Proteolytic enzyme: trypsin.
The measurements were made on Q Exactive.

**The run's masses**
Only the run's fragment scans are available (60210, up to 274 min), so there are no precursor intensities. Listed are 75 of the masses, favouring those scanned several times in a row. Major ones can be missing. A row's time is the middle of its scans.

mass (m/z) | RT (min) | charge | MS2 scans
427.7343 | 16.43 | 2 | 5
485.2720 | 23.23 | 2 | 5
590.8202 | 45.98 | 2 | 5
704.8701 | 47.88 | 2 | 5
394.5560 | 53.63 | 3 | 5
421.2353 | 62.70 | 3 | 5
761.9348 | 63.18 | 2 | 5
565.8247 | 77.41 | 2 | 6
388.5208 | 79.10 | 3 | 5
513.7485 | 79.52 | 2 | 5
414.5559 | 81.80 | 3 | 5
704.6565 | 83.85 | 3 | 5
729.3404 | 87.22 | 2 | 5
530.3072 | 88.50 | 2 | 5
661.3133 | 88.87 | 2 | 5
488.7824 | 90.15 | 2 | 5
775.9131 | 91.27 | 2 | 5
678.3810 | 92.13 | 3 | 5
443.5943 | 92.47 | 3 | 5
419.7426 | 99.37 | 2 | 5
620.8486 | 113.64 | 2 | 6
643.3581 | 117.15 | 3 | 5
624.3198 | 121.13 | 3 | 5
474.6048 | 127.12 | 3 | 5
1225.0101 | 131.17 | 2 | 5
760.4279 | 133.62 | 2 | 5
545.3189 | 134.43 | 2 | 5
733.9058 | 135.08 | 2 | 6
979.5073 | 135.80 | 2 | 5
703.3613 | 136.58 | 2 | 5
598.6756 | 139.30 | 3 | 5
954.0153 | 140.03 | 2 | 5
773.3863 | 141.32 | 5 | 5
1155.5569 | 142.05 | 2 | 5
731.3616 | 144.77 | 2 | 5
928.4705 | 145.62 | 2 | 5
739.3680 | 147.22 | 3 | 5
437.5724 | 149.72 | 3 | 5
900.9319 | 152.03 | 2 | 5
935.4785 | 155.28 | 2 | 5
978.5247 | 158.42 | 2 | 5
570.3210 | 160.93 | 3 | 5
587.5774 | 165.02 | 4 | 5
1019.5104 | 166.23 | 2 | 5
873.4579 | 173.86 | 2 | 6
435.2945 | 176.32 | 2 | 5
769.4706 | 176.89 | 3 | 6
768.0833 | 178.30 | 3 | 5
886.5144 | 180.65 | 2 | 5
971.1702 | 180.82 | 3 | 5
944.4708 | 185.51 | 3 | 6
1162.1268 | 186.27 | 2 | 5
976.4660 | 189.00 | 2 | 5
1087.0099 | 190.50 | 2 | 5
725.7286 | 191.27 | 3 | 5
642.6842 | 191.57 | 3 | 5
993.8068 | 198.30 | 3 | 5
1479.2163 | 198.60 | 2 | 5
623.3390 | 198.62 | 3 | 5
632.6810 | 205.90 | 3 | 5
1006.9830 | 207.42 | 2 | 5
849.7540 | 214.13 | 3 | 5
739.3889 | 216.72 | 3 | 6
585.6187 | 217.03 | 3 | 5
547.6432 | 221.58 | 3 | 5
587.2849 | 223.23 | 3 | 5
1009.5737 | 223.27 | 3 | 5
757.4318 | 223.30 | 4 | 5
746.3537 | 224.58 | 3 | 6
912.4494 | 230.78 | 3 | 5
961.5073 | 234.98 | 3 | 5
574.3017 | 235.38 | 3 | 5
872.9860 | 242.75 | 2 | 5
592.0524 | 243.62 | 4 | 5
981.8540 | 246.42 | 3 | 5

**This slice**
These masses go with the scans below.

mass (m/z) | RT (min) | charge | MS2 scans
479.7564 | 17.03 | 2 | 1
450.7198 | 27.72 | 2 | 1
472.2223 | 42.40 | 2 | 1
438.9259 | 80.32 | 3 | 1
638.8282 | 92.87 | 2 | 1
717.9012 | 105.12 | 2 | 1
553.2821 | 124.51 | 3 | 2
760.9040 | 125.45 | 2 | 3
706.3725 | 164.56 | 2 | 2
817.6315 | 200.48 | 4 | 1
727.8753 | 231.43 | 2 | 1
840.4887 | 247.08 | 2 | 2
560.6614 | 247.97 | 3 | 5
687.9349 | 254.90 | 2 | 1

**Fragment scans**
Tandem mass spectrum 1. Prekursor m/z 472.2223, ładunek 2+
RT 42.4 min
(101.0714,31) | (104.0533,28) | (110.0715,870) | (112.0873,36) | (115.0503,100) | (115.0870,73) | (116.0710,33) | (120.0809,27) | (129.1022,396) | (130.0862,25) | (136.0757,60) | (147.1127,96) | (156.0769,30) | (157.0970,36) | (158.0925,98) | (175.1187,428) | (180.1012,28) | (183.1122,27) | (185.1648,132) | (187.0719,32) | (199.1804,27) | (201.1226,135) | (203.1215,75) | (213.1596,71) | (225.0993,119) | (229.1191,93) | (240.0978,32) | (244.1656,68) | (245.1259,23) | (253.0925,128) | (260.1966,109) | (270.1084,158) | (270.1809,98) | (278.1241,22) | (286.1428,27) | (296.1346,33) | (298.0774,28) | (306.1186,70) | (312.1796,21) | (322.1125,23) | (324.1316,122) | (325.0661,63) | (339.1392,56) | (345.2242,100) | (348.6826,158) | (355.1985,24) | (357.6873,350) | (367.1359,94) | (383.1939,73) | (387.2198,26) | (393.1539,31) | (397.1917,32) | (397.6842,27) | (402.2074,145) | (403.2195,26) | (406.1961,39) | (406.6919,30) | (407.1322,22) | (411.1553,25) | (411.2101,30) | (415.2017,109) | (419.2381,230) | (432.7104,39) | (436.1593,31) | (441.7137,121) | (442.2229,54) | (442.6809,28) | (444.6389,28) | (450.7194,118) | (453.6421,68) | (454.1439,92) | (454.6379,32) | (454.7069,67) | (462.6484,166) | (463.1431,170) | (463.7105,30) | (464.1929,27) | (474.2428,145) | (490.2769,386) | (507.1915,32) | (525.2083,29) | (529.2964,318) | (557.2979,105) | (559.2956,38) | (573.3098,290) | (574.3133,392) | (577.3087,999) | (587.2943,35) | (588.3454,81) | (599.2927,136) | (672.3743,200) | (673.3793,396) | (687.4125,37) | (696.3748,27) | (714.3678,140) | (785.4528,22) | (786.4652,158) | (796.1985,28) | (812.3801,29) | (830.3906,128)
Ion assignments:
- 110.0715: immonium H
- 112.0873: immonium R-NH3
- 115.0503: b1
- 120.0809: immonium F
- 158.0925: y1-NH3
- 175.1187: y1
- 225.0993: internal HS
- 245.1259: internal PF
- 253.0925: internal DH
- 278.1241: internal HSA-H2O
- 296.1346: internal HSA
- 339.1392: a3
- 348.6826: y6-H2O++
- 357.6873: y6++
- 367.1359: b3
- 406.1961: y7-H2O++
- 406.6919: y7-NH3++
- 415.2017: y7++
- 419.2381: y3
- 436.1593: b4-H2O
- 463.7105: p-NH3++
- 490.2769: y4
- 507.1915: b5-H2O
- 525.2083: b5
- 559.2956: y5-H2O
- 577.3087: y5
- 714.3678: y6
Interpretation: [+43.0058]-ADHSAPFR 90%

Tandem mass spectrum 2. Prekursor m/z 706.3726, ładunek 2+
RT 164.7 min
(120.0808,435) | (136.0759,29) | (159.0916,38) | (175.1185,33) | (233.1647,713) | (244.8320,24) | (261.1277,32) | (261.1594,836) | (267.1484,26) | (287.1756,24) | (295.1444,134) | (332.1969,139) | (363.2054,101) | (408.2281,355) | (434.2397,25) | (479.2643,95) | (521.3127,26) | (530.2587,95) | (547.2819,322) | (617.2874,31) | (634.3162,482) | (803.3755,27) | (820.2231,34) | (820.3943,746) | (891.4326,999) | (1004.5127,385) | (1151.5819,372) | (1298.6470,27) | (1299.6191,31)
Ion assignments:
- 120.0808: immonium F
- 159.0916: immonium W
- 175.1185: y1
- 233.1647: a2
- 261.1594: b2
- 267.1484: internal FF-CO
- 295.1444: internal FF
- 332.1969: internal FIA
- 408.2281: b3
- 479.2643: internal FFIA
- 521.3127: b4
- 530.2587: y5-NH3
- 547.2819: y5
- 617.2874: y6-NH3
- 634.3162: y6
- 803.3755: y7-NH3
- 820.3943: y7
- 891.4326: y8
- 1004.5127: y9
- 1151.5819: y10
- 1298.6470: y11
Interpretation: IFFIAWSPSTSR 99%

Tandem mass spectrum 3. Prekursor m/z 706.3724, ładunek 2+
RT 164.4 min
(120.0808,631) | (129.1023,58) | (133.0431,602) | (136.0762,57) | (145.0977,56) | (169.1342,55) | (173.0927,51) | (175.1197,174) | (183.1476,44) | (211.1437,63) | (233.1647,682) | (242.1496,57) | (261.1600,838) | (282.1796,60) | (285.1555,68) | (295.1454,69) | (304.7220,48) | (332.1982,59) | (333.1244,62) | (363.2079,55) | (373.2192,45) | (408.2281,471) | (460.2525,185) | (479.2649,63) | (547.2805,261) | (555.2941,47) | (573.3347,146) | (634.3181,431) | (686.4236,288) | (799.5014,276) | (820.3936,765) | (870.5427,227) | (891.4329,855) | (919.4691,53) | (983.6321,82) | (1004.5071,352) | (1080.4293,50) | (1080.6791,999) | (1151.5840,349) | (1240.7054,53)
Same precursor as scan 2 and at about the same time. Recurring here: scan 2's b3, y1, y5, y6, y7, y8, y9 and y10.
Ion assignments:
- 120.0808: immonium F
- 175.1197: y1
- 233.1647: a2
- 261.1600: b2
- 295.1454: internal FF
- 332.1982: internal FIA
- 408.2281: b3
- 479.2649: internal FFIA
- 547.2805: y5
- 634.3181: y6
- 820.3936: y7
- 891.4329: y8
- 1004.5071: y9
- 1151.5840: y10
Interpretation: IFFIAWSPSTSR 98%

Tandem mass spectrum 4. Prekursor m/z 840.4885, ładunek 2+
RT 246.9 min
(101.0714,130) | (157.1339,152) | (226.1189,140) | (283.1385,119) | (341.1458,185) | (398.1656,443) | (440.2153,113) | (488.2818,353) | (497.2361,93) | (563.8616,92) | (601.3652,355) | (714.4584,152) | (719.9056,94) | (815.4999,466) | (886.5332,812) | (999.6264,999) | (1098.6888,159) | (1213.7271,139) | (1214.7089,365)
Ion assignments:
- 101.0714: immonium Q
- 157.1339: a2
- 226.1189: internal PQ
- 283.1385: internal GPQ
- 341.1458: internal PQD
- 398.1656: internal GPQD
- 440.2153: internal PQDV
- 488.2818: y4
- 601.3652: y5
- 714.4584: y6
- 719.9056: y13++
- 815.4999: y7
- 886.5332: y8
- 999.6264: y9
- 1098.6888: y10
- 1213.7271: y11
Interpretation: AIGPQDVLATLLNNLK 99%

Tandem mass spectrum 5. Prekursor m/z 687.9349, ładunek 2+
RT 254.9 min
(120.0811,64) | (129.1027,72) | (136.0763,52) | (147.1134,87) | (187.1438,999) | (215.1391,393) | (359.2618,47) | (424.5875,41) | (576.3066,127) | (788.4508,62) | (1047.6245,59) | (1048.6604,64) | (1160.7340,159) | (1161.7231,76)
Ion assignments:
- 120.0811: immonium F
- 129.1027: y1-H2O
- 147.1134: y1
- 187.1438: a2
- 215.1391: b2
- 359.2618: y3
- 1047.6245: y9
- 1160.7340: y10
Interpretation: TILSDFLLIVLK 80%

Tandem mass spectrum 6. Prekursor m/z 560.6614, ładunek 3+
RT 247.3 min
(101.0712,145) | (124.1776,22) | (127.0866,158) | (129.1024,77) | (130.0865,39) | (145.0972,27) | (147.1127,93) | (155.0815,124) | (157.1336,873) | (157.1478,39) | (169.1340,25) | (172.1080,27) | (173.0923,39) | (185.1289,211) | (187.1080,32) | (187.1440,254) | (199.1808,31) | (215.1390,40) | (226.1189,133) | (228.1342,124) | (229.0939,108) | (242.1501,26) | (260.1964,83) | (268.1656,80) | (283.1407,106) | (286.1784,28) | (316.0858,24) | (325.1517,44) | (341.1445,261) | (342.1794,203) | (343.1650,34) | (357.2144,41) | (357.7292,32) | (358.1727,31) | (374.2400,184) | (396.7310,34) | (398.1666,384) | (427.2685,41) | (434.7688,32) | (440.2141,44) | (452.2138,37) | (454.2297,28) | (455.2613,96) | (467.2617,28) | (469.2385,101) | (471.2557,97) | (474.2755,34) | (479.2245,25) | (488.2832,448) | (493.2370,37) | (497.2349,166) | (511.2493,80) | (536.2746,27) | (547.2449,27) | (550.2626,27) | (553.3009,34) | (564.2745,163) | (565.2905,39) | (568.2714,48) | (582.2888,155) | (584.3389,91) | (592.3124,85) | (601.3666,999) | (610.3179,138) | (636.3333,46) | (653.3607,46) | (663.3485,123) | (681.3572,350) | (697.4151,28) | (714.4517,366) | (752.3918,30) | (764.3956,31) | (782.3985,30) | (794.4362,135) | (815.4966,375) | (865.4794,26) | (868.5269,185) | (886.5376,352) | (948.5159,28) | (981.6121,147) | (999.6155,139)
The same neutral mass as scan 4, in a different charge state and at about the same time. Recurring here: that scan's y4, y5, y6, y7, y8 and y9.
Ion assignments:
- 101.0712: immonium Q
- 127.0866: internal GP-CO
- 129.1024: y1-H2O
- 130.0865: y1-NH3
- 145.0972: internal AT-CO
- 147.1127: y1
- 155.0815: internal GP
- 157.1336: a2
- 173.0923: internal AT
- 185.1289: b2
- 187.1440: internal TL-CO
- 215.1390: internal TL
- 226.1189: internal PQ
- 228.1342: internal LN
- 229.0939: internal NN
- 242.1501: b3
- 260.1964: y2
- 268.1656: internal IGP
- 283.1407: internal GPQ
- 286.1784: internal LAT
- 341.1445: internal PQD
- 342.1794: internal LNN
- 357.2144: y3-NH3
- 357.7292: y6++
- 374.2400: y3
- 398.1666: internal GPQD
- 434.7688: y8-H2O++
- 440.2141: internal PQDV
- 455.2613: internal LLNN
- 467.2617: b5
- 471.2557: y4-NH3
- 488.2832: y4
- 553.3009: internal PQDVL
- 564.2745: b6-H2O
- 582.2888: b6
- 584.3389: y5-NH3
- 601.3666: y5
- 653.3607: a7
- 663.3485: b7-H2O
- 681.3572: b7
- 714.4517: y6
- 794.4362: b8
- 815.4966: y7
- 865.4794: b9
- 868.5269: y8-H2O
- 886.5376: y8
- 948.5159: b10-H2O
- 981.6121: y9-H2O
- 999.6155: y9
Interpretation: AIGPQDVLATLLNNLK 99%

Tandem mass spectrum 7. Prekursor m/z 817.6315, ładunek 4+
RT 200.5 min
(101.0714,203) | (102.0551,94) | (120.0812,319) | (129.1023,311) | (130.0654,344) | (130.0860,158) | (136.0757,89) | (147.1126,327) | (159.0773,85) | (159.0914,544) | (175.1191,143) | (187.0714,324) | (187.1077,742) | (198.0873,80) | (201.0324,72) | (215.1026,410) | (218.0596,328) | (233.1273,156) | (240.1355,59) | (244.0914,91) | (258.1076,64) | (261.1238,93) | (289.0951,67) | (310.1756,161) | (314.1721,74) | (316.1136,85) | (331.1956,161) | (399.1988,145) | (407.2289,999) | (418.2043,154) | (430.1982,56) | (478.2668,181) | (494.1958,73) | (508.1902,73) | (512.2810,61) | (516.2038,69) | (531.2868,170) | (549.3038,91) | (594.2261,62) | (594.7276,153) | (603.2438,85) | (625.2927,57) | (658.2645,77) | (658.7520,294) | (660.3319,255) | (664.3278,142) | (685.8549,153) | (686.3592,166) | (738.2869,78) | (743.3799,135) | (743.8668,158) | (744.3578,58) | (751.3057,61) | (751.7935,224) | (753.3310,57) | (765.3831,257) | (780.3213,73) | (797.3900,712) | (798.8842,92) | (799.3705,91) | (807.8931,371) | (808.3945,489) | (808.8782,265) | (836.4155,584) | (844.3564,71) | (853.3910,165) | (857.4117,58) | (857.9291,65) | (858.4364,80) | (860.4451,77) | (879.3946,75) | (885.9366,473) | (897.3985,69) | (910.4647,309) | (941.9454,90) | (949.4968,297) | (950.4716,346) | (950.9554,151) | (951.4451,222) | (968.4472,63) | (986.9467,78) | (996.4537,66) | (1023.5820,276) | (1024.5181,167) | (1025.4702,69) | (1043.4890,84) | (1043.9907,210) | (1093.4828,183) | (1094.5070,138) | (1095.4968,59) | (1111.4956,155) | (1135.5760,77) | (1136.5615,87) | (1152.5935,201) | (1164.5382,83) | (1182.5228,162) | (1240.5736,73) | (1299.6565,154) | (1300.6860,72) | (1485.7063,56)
Ion assignments:
- 102.0551: immonium E
- 120.0812: immonium F
- 175.1191: y1
- 187.1077: a2
- 215.1026: b2
- 258.1076: internal AGE
- 314.1721: b3
- 316.1136: internal GEE
- 399.1988: y6++
- 418.2043: y3
- 512.2810: y8++
- 531.2868: y4
- 625.2927: b6
- 660.3319: y5
- 685.8549: y11++
- 686.3592: y11++ 13C
- 743.3799: y12++
- 797.3900: y6
- 798.8842: y13-H2O++
- 799.3705: y13-NH3++
- 807.8931: y13++
- 808.3945: y13++ 13C
- 853.3910: b8
- 857.4117: y14++
- 885.9366: y15++
- 910.4647: y7
- 941.9454: y16-NH3++
- 950.4716: y16++
- 1043.4890: y18++
- 1093.4828: b12-H2O
- 1111.4956: b12
- 1135.5760: y9-NH3
- 1152.5935: y9
- 1164.5382: b13-H2O
- 1182.5228: b13
- 1299.6565: y10
- 1485.7063: y12
Interpretation: DVVSSHLDGGGSAGEEGVEDAFELLHEINER 99%

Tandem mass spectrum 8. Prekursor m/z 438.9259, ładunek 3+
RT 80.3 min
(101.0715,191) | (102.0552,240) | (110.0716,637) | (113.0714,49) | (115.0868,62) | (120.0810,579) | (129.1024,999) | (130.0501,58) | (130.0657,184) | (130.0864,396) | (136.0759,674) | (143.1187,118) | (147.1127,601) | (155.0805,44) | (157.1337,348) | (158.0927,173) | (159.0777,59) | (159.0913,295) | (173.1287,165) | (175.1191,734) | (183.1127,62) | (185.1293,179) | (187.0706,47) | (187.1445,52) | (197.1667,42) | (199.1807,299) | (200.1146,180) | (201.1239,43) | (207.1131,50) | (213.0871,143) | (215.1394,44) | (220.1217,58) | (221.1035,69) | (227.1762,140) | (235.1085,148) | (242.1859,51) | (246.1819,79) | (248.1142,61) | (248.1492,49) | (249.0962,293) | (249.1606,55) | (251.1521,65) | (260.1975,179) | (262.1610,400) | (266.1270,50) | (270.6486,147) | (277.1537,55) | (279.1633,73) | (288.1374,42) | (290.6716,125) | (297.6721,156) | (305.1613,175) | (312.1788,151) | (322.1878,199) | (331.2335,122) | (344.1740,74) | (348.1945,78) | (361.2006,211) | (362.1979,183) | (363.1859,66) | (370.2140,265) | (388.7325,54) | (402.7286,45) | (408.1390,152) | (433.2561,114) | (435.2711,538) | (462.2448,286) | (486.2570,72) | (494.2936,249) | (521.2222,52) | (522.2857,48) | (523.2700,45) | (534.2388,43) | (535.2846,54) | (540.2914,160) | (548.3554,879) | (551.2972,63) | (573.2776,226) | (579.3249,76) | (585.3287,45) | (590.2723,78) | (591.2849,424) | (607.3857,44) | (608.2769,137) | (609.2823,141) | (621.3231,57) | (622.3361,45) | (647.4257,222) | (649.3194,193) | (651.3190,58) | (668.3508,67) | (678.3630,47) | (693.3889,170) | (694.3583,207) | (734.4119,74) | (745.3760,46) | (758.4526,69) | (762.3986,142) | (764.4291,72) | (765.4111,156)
Ion assignments:
- 101.0715: immonium Q
- 120.0810: immonium F
- 158.0927: y1-NH3
- 175.1191: y1
- 200.1146: b1
- 270.6486: b4++
- 305.1613: y2-NH3
- 322.1878: y2
- 433.2561: p-NH3+++
- 435.2711: y3
- 522.2857: b4-H2O
- 540.2914: b4
- 548.3554: y4
- 647.4257: y5
- 651.3190: b5-NH3
- 668.3508: b5
- 758.4526: y6-NH3
Interpretation: [+43.0058]-RKPDQVIIFR 85%

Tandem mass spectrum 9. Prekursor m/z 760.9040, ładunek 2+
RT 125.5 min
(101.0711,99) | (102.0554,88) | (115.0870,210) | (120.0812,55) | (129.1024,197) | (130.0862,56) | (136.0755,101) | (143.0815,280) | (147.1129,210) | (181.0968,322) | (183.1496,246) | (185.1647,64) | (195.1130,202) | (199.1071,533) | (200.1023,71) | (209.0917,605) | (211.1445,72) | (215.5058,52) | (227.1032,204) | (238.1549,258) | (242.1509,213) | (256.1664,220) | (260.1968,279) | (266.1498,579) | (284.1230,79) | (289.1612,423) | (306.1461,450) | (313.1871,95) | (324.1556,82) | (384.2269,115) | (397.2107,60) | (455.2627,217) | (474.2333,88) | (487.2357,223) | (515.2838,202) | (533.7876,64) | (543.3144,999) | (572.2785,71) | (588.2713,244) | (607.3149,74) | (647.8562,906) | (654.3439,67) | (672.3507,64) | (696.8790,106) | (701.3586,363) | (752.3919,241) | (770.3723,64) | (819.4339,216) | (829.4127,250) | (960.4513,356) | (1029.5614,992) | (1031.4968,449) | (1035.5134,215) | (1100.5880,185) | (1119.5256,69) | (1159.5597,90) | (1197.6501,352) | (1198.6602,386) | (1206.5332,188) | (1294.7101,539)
Ion assignments:
- 102.0554: a1
- 120.0812: immonium F
- 129.1024: y1-H2O
- 130.0862: y1-NH3
- 147.1129: y1
- 183.1496: internal PL-CO
- 195.1130: internal PP
- 199.1071: a2
- 209.0917: b2-H2O
- 211.1445: internal PL
- 227.1032: b2
- 260.1968: y2
- 266.1498: internal PPA
- 284.1230: internal EPG
- 306.1461: b3-H2O
- 324.1556: b3
- 397.2107: internal PGEL
- 474.2333: b5-H2O
- 515.2838: y9++
- 543.3144: y5
- 647.8562: y12++
- 654.3439: y6-H2O
- 672.3507: y6
- 752.3919: p-NH3++
- 1029.5614: y9
- 1197.6501: y11
- 1198.6602: y11 13C
- 1294.7101: y12
Interpretation: EPPPAPLFEPGELK 99%

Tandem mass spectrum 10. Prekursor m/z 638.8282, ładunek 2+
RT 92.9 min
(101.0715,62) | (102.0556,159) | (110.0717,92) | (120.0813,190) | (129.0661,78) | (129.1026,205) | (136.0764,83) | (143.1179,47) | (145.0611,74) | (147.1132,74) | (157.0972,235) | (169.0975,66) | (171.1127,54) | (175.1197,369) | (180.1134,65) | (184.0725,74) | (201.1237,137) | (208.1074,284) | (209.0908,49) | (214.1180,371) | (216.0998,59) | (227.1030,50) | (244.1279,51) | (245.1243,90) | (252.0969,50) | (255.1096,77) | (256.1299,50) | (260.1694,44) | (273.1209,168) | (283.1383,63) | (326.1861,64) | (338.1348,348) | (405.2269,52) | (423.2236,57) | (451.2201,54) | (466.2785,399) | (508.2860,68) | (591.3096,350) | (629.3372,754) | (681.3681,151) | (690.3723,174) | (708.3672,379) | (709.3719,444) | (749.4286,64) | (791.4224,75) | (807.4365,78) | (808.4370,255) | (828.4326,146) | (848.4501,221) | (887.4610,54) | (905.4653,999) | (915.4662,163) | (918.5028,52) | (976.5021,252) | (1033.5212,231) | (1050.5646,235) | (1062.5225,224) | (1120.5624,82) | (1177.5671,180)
Ion assignments:
- 129.1026: a2
- 157.0972: b2
- 175.1197: y1
- 216.0998: internal SGA
- 244.1279: b3
- 273.1209: internal GSGA
- 283.1383: b4-H2O
- 405.2269: y3
- 591.3096: y4
- 690.3723: y5
- 791.4224: y6
- 848.4501: y7
- 887.4610: y8-H2O
- 905.4653: y8
- 976.5021: y9
- 1033.5212: y10
- 1120.5624: y11
- 1177.5671: y12
Interpretation: VGSGAGGTVWMVR 99%

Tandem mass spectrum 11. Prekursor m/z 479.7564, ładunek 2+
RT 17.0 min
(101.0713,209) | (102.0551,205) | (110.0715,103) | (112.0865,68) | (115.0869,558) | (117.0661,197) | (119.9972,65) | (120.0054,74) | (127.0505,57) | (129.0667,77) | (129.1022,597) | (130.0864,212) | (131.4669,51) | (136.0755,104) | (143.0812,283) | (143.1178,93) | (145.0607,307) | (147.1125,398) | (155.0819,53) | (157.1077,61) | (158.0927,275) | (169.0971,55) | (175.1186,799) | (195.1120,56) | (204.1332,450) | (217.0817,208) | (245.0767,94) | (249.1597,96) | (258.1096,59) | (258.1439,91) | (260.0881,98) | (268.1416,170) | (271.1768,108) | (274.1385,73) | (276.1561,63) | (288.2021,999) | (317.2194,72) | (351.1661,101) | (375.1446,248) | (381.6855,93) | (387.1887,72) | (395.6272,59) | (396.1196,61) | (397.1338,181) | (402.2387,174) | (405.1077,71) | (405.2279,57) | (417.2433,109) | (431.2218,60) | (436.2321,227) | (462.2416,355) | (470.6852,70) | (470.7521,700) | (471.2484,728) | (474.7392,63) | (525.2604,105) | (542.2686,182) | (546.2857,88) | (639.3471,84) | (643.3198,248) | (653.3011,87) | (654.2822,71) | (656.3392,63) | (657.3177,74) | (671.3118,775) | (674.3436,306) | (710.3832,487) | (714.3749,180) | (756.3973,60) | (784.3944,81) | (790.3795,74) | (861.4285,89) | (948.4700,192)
Ion assignments:
- 101.0713: a1
- 102.0551: immonium E
- 112.0865: immonium R-NH3
- 157.1077: y1-H2O
- 158.0927: y1-NH3
- 175.1186: y1
- 258.1096: internal QE
- 268.1416: b2-NH3
- 271.1768: y2-NH3
- 288.2021: y2
- 417.2433: y3
- 470.7521: p-H2O++
- 471.2484: p-NH3++
- 542.2686: b4
- 546.2857: y4
- 653.3011: b5-H2O
- 654.2822: b5-NH3
- 656.3392: y5-H2O
- 657.3177: y5-NH3
- 671.3118: b5
- 674.3436: y5
- 756.3973: a6
- 784.3944: b6
Interpretation: QRQEELR 90%

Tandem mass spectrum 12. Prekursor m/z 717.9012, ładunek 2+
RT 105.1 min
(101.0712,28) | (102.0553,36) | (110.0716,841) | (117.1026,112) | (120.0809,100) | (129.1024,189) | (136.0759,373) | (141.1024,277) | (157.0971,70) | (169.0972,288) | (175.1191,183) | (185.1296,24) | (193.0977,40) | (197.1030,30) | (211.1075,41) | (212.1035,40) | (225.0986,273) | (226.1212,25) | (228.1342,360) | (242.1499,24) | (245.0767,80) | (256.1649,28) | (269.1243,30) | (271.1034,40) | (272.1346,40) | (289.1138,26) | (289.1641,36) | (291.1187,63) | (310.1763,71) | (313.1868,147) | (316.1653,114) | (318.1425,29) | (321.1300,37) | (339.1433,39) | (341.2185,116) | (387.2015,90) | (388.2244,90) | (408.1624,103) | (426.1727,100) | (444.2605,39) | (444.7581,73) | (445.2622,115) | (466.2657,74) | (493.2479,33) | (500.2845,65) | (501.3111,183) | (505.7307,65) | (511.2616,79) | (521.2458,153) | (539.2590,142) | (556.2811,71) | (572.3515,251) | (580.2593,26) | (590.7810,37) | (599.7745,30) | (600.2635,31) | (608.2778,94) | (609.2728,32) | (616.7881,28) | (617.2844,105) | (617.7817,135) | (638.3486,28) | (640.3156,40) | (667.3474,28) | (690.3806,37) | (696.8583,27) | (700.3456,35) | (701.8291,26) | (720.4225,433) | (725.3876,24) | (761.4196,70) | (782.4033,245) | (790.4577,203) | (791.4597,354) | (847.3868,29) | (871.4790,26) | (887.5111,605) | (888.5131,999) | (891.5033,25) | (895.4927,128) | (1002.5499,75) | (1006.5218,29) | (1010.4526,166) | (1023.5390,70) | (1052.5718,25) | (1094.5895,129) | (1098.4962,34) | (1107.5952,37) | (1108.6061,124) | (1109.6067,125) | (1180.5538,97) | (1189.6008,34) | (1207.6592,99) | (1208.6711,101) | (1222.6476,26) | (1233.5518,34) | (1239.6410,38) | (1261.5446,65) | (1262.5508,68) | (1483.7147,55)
Ion assignments:
- 101.0712: immonium Q
- 129.1024: y1-H2O
- 136.0759: immonium Y
- 211.1075: b2-NH3
- 228.1342: b2
- 310.1763: y2
- 341.2185: b3
- 466.2657: y4
- 638.3486: y6
- 725.3876: y7
- 782.4033: y8
- 895.4927: y9
- 1006.5218: y10-NH3
- 1023.5390: y10
- 1094.5895: y11
- 1107.5952: b12-H2O
- 1108.6061: b12-NH3
- 1109.6067: b12-NH3 13C
- 1207.6592: y12
- 1208.6711: y12 13C
Interpretation: VQLAQLGSATGVYK 99%
Likely also present: HSNSIKDEEGYPAFALVNR, 3+, precursor 716.35. Ions: y1 175.1191, b2 225.0986, y2 289.1641, b3 339.1433, b4 426.1727, y4 501.3111, b5 539.2590, y5 572.3515, b6 667.3474, y7 790.4577, y8 887.5111

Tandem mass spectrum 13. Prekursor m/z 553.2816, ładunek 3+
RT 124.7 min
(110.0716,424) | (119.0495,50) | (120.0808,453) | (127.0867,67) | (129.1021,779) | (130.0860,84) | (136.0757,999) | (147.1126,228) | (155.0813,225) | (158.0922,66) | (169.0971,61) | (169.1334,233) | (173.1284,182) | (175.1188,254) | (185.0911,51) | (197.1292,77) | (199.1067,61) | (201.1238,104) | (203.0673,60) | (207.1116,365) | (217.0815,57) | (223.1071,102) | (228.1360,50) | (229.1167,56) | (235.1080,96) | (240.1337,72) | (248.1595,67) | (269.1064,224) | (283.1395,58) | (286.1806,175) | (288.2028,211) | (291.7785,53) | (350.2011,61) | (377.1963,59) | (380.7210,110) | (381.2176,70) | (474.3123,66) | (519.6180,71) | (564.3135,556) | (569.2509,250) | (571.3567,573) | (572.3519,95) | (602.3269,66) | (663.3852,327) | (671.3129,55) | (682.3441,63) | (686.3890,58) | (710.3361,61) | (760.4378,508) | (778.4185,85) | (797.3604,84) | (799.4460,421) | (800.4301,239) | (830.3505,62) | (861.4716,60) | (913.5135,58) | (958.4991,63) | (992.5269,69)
Ion assignments: none made
Interpretation: no peptide assigned

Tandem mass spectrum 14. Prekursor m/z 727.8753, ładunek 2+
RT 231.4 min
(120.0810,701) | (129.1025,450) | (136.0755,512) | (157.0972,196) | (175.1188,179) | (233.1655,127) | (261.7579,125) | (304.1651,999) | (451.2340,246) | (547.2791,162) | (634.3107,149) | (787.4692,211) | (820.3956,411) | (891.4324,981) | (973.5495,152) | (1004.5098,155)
Relative to scan 2, this peptide measures about 43.01 Da heavier. Shared peaks include scan 2's y1, y5, y6, y7, y8 and y9. Moved by the same mass: that scan's b2 to 304.1651, b3 to 451.2340.
Ion assignments:
- 120.0810: immonium F
- 129.1025: a1
- 157.0972: b1
- 175.1188: y1
- 304.1651: b2
- 451.2340: b3
- 547.2791: y5
- 634.3107: y6
- 820.3956: y7
- 891.4324: y8
- 1004.5098: y9
Interpretation: [+43.0058]-IFFIAWSPSTSR 85%

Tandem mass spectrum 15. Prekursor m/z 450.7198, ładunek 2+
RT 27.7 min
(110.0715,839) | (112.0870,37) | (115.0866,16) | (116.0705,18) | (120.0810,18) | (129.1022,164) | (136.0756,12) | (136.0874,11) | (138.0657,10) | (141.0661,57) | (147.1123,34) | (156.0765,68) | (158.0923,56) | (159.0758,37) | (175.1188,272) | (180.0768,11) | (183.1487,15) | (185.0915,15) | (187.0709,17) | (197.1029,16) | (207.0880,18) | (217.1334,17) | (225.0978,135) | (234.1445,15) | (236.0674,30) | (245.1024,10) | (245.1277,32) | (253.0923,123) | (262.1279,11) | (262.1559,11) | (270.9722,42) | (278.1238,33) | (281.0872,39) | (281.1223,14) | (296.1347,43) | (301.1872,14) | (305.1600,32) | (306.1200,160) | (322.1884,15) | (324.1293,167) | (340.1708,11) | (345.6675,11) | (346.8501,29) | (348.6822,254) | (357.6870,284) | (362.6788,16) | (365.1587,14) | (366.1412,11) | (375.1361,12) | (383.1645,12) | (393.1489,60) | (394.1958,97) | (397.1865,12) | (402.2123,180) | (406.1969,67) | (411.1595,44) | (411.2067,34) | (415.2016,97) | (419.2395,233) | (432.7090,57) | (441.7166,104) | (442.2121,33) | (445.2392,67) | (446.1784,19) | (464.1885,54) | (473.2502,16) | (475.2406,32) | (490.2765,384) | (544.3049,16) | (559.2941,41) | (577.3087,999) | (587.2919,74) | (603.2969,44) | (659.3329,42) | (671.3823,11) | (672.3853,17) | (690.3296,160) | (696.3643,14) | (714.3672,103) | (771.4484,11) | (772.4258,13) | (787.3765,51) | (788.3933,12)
Compared with scan 1, the neutral mass is about 43.00 Da lighter. Recurring here: that scan's y1, y3, y4, y5, y6, y6++ and y7++. Shifted by that mass: that scan's b3 to 324.1293.
Ion assignments:
- 110.0715: immonium H
- 112.0870: immonium R-NH3
- 120.0810: immonium F
- 158.0923: y1-NH3
- 159.0758: a2
- 175.1188: y1
- 187.0709: b2
- 197.1029: internal HS-CO
- 207.0880: internal HS-H2O
- 217.1334: internal PF-CO
- 225.0978: internal HS
- 245.1277: internal PF
- 253.0923: internal DH
- 281.1223: b6-H2O++
- 296.1347: a3
- 305.1600: y2-NH3
- 306.1200: b3-H2O
- 322.1884: y2
- 324.1293: b3
- 348.6822: y6-H2O++
- 357.6870: y6++
- 383.1645: a4
- 393.1489: b4-H2O
- 402.2123: y3-NH3
- 406.1969: y7-H2O++
- 411.1595: b4
- 415.2016: y7++
- 419.2395: y3
- 441.7166: p-H2O++
- 464.1885: b5-H2O
- 473.2502: y4-NH3
- 490.2765: y4
- 559.2941: y5-H2O
- 577.3087: y5
- 714.3672: y6
Interpretation: ADHSAPFR 99%

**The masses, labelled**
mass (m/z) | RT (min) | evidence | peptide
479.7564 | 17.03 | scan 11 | QRQEELR
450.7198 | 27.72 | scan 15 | ADHSAPFR
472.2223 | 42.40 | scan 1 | [+43.0058]-ADHSAPFR
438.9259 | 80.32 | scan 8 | [+43.0058]-RKPDQVIIFR
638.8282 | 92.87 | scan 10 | VGSGAGGTVWMVR
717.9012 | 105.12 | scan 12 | VQLAQLGSATGVYK
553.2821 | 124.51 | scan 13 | unlabelled
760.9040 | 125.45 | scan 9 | EPPPAPLFEPGELK
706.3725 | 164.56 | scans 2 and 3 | IFFIAWSPSTSR
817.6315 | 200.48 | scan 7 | DVVSSHLDGGGSAGEEGVEDAFELLHEINER
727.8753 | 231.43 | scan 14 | [+43.0058]-IFFIAWSPSTSR
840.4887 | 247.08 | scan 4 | AIGPQDVLATLLNNLK
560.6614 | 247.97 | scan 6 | AIGPQDVLATLLNNLK
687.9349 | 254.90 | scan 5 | TILSDFLLIVLK (uncertain)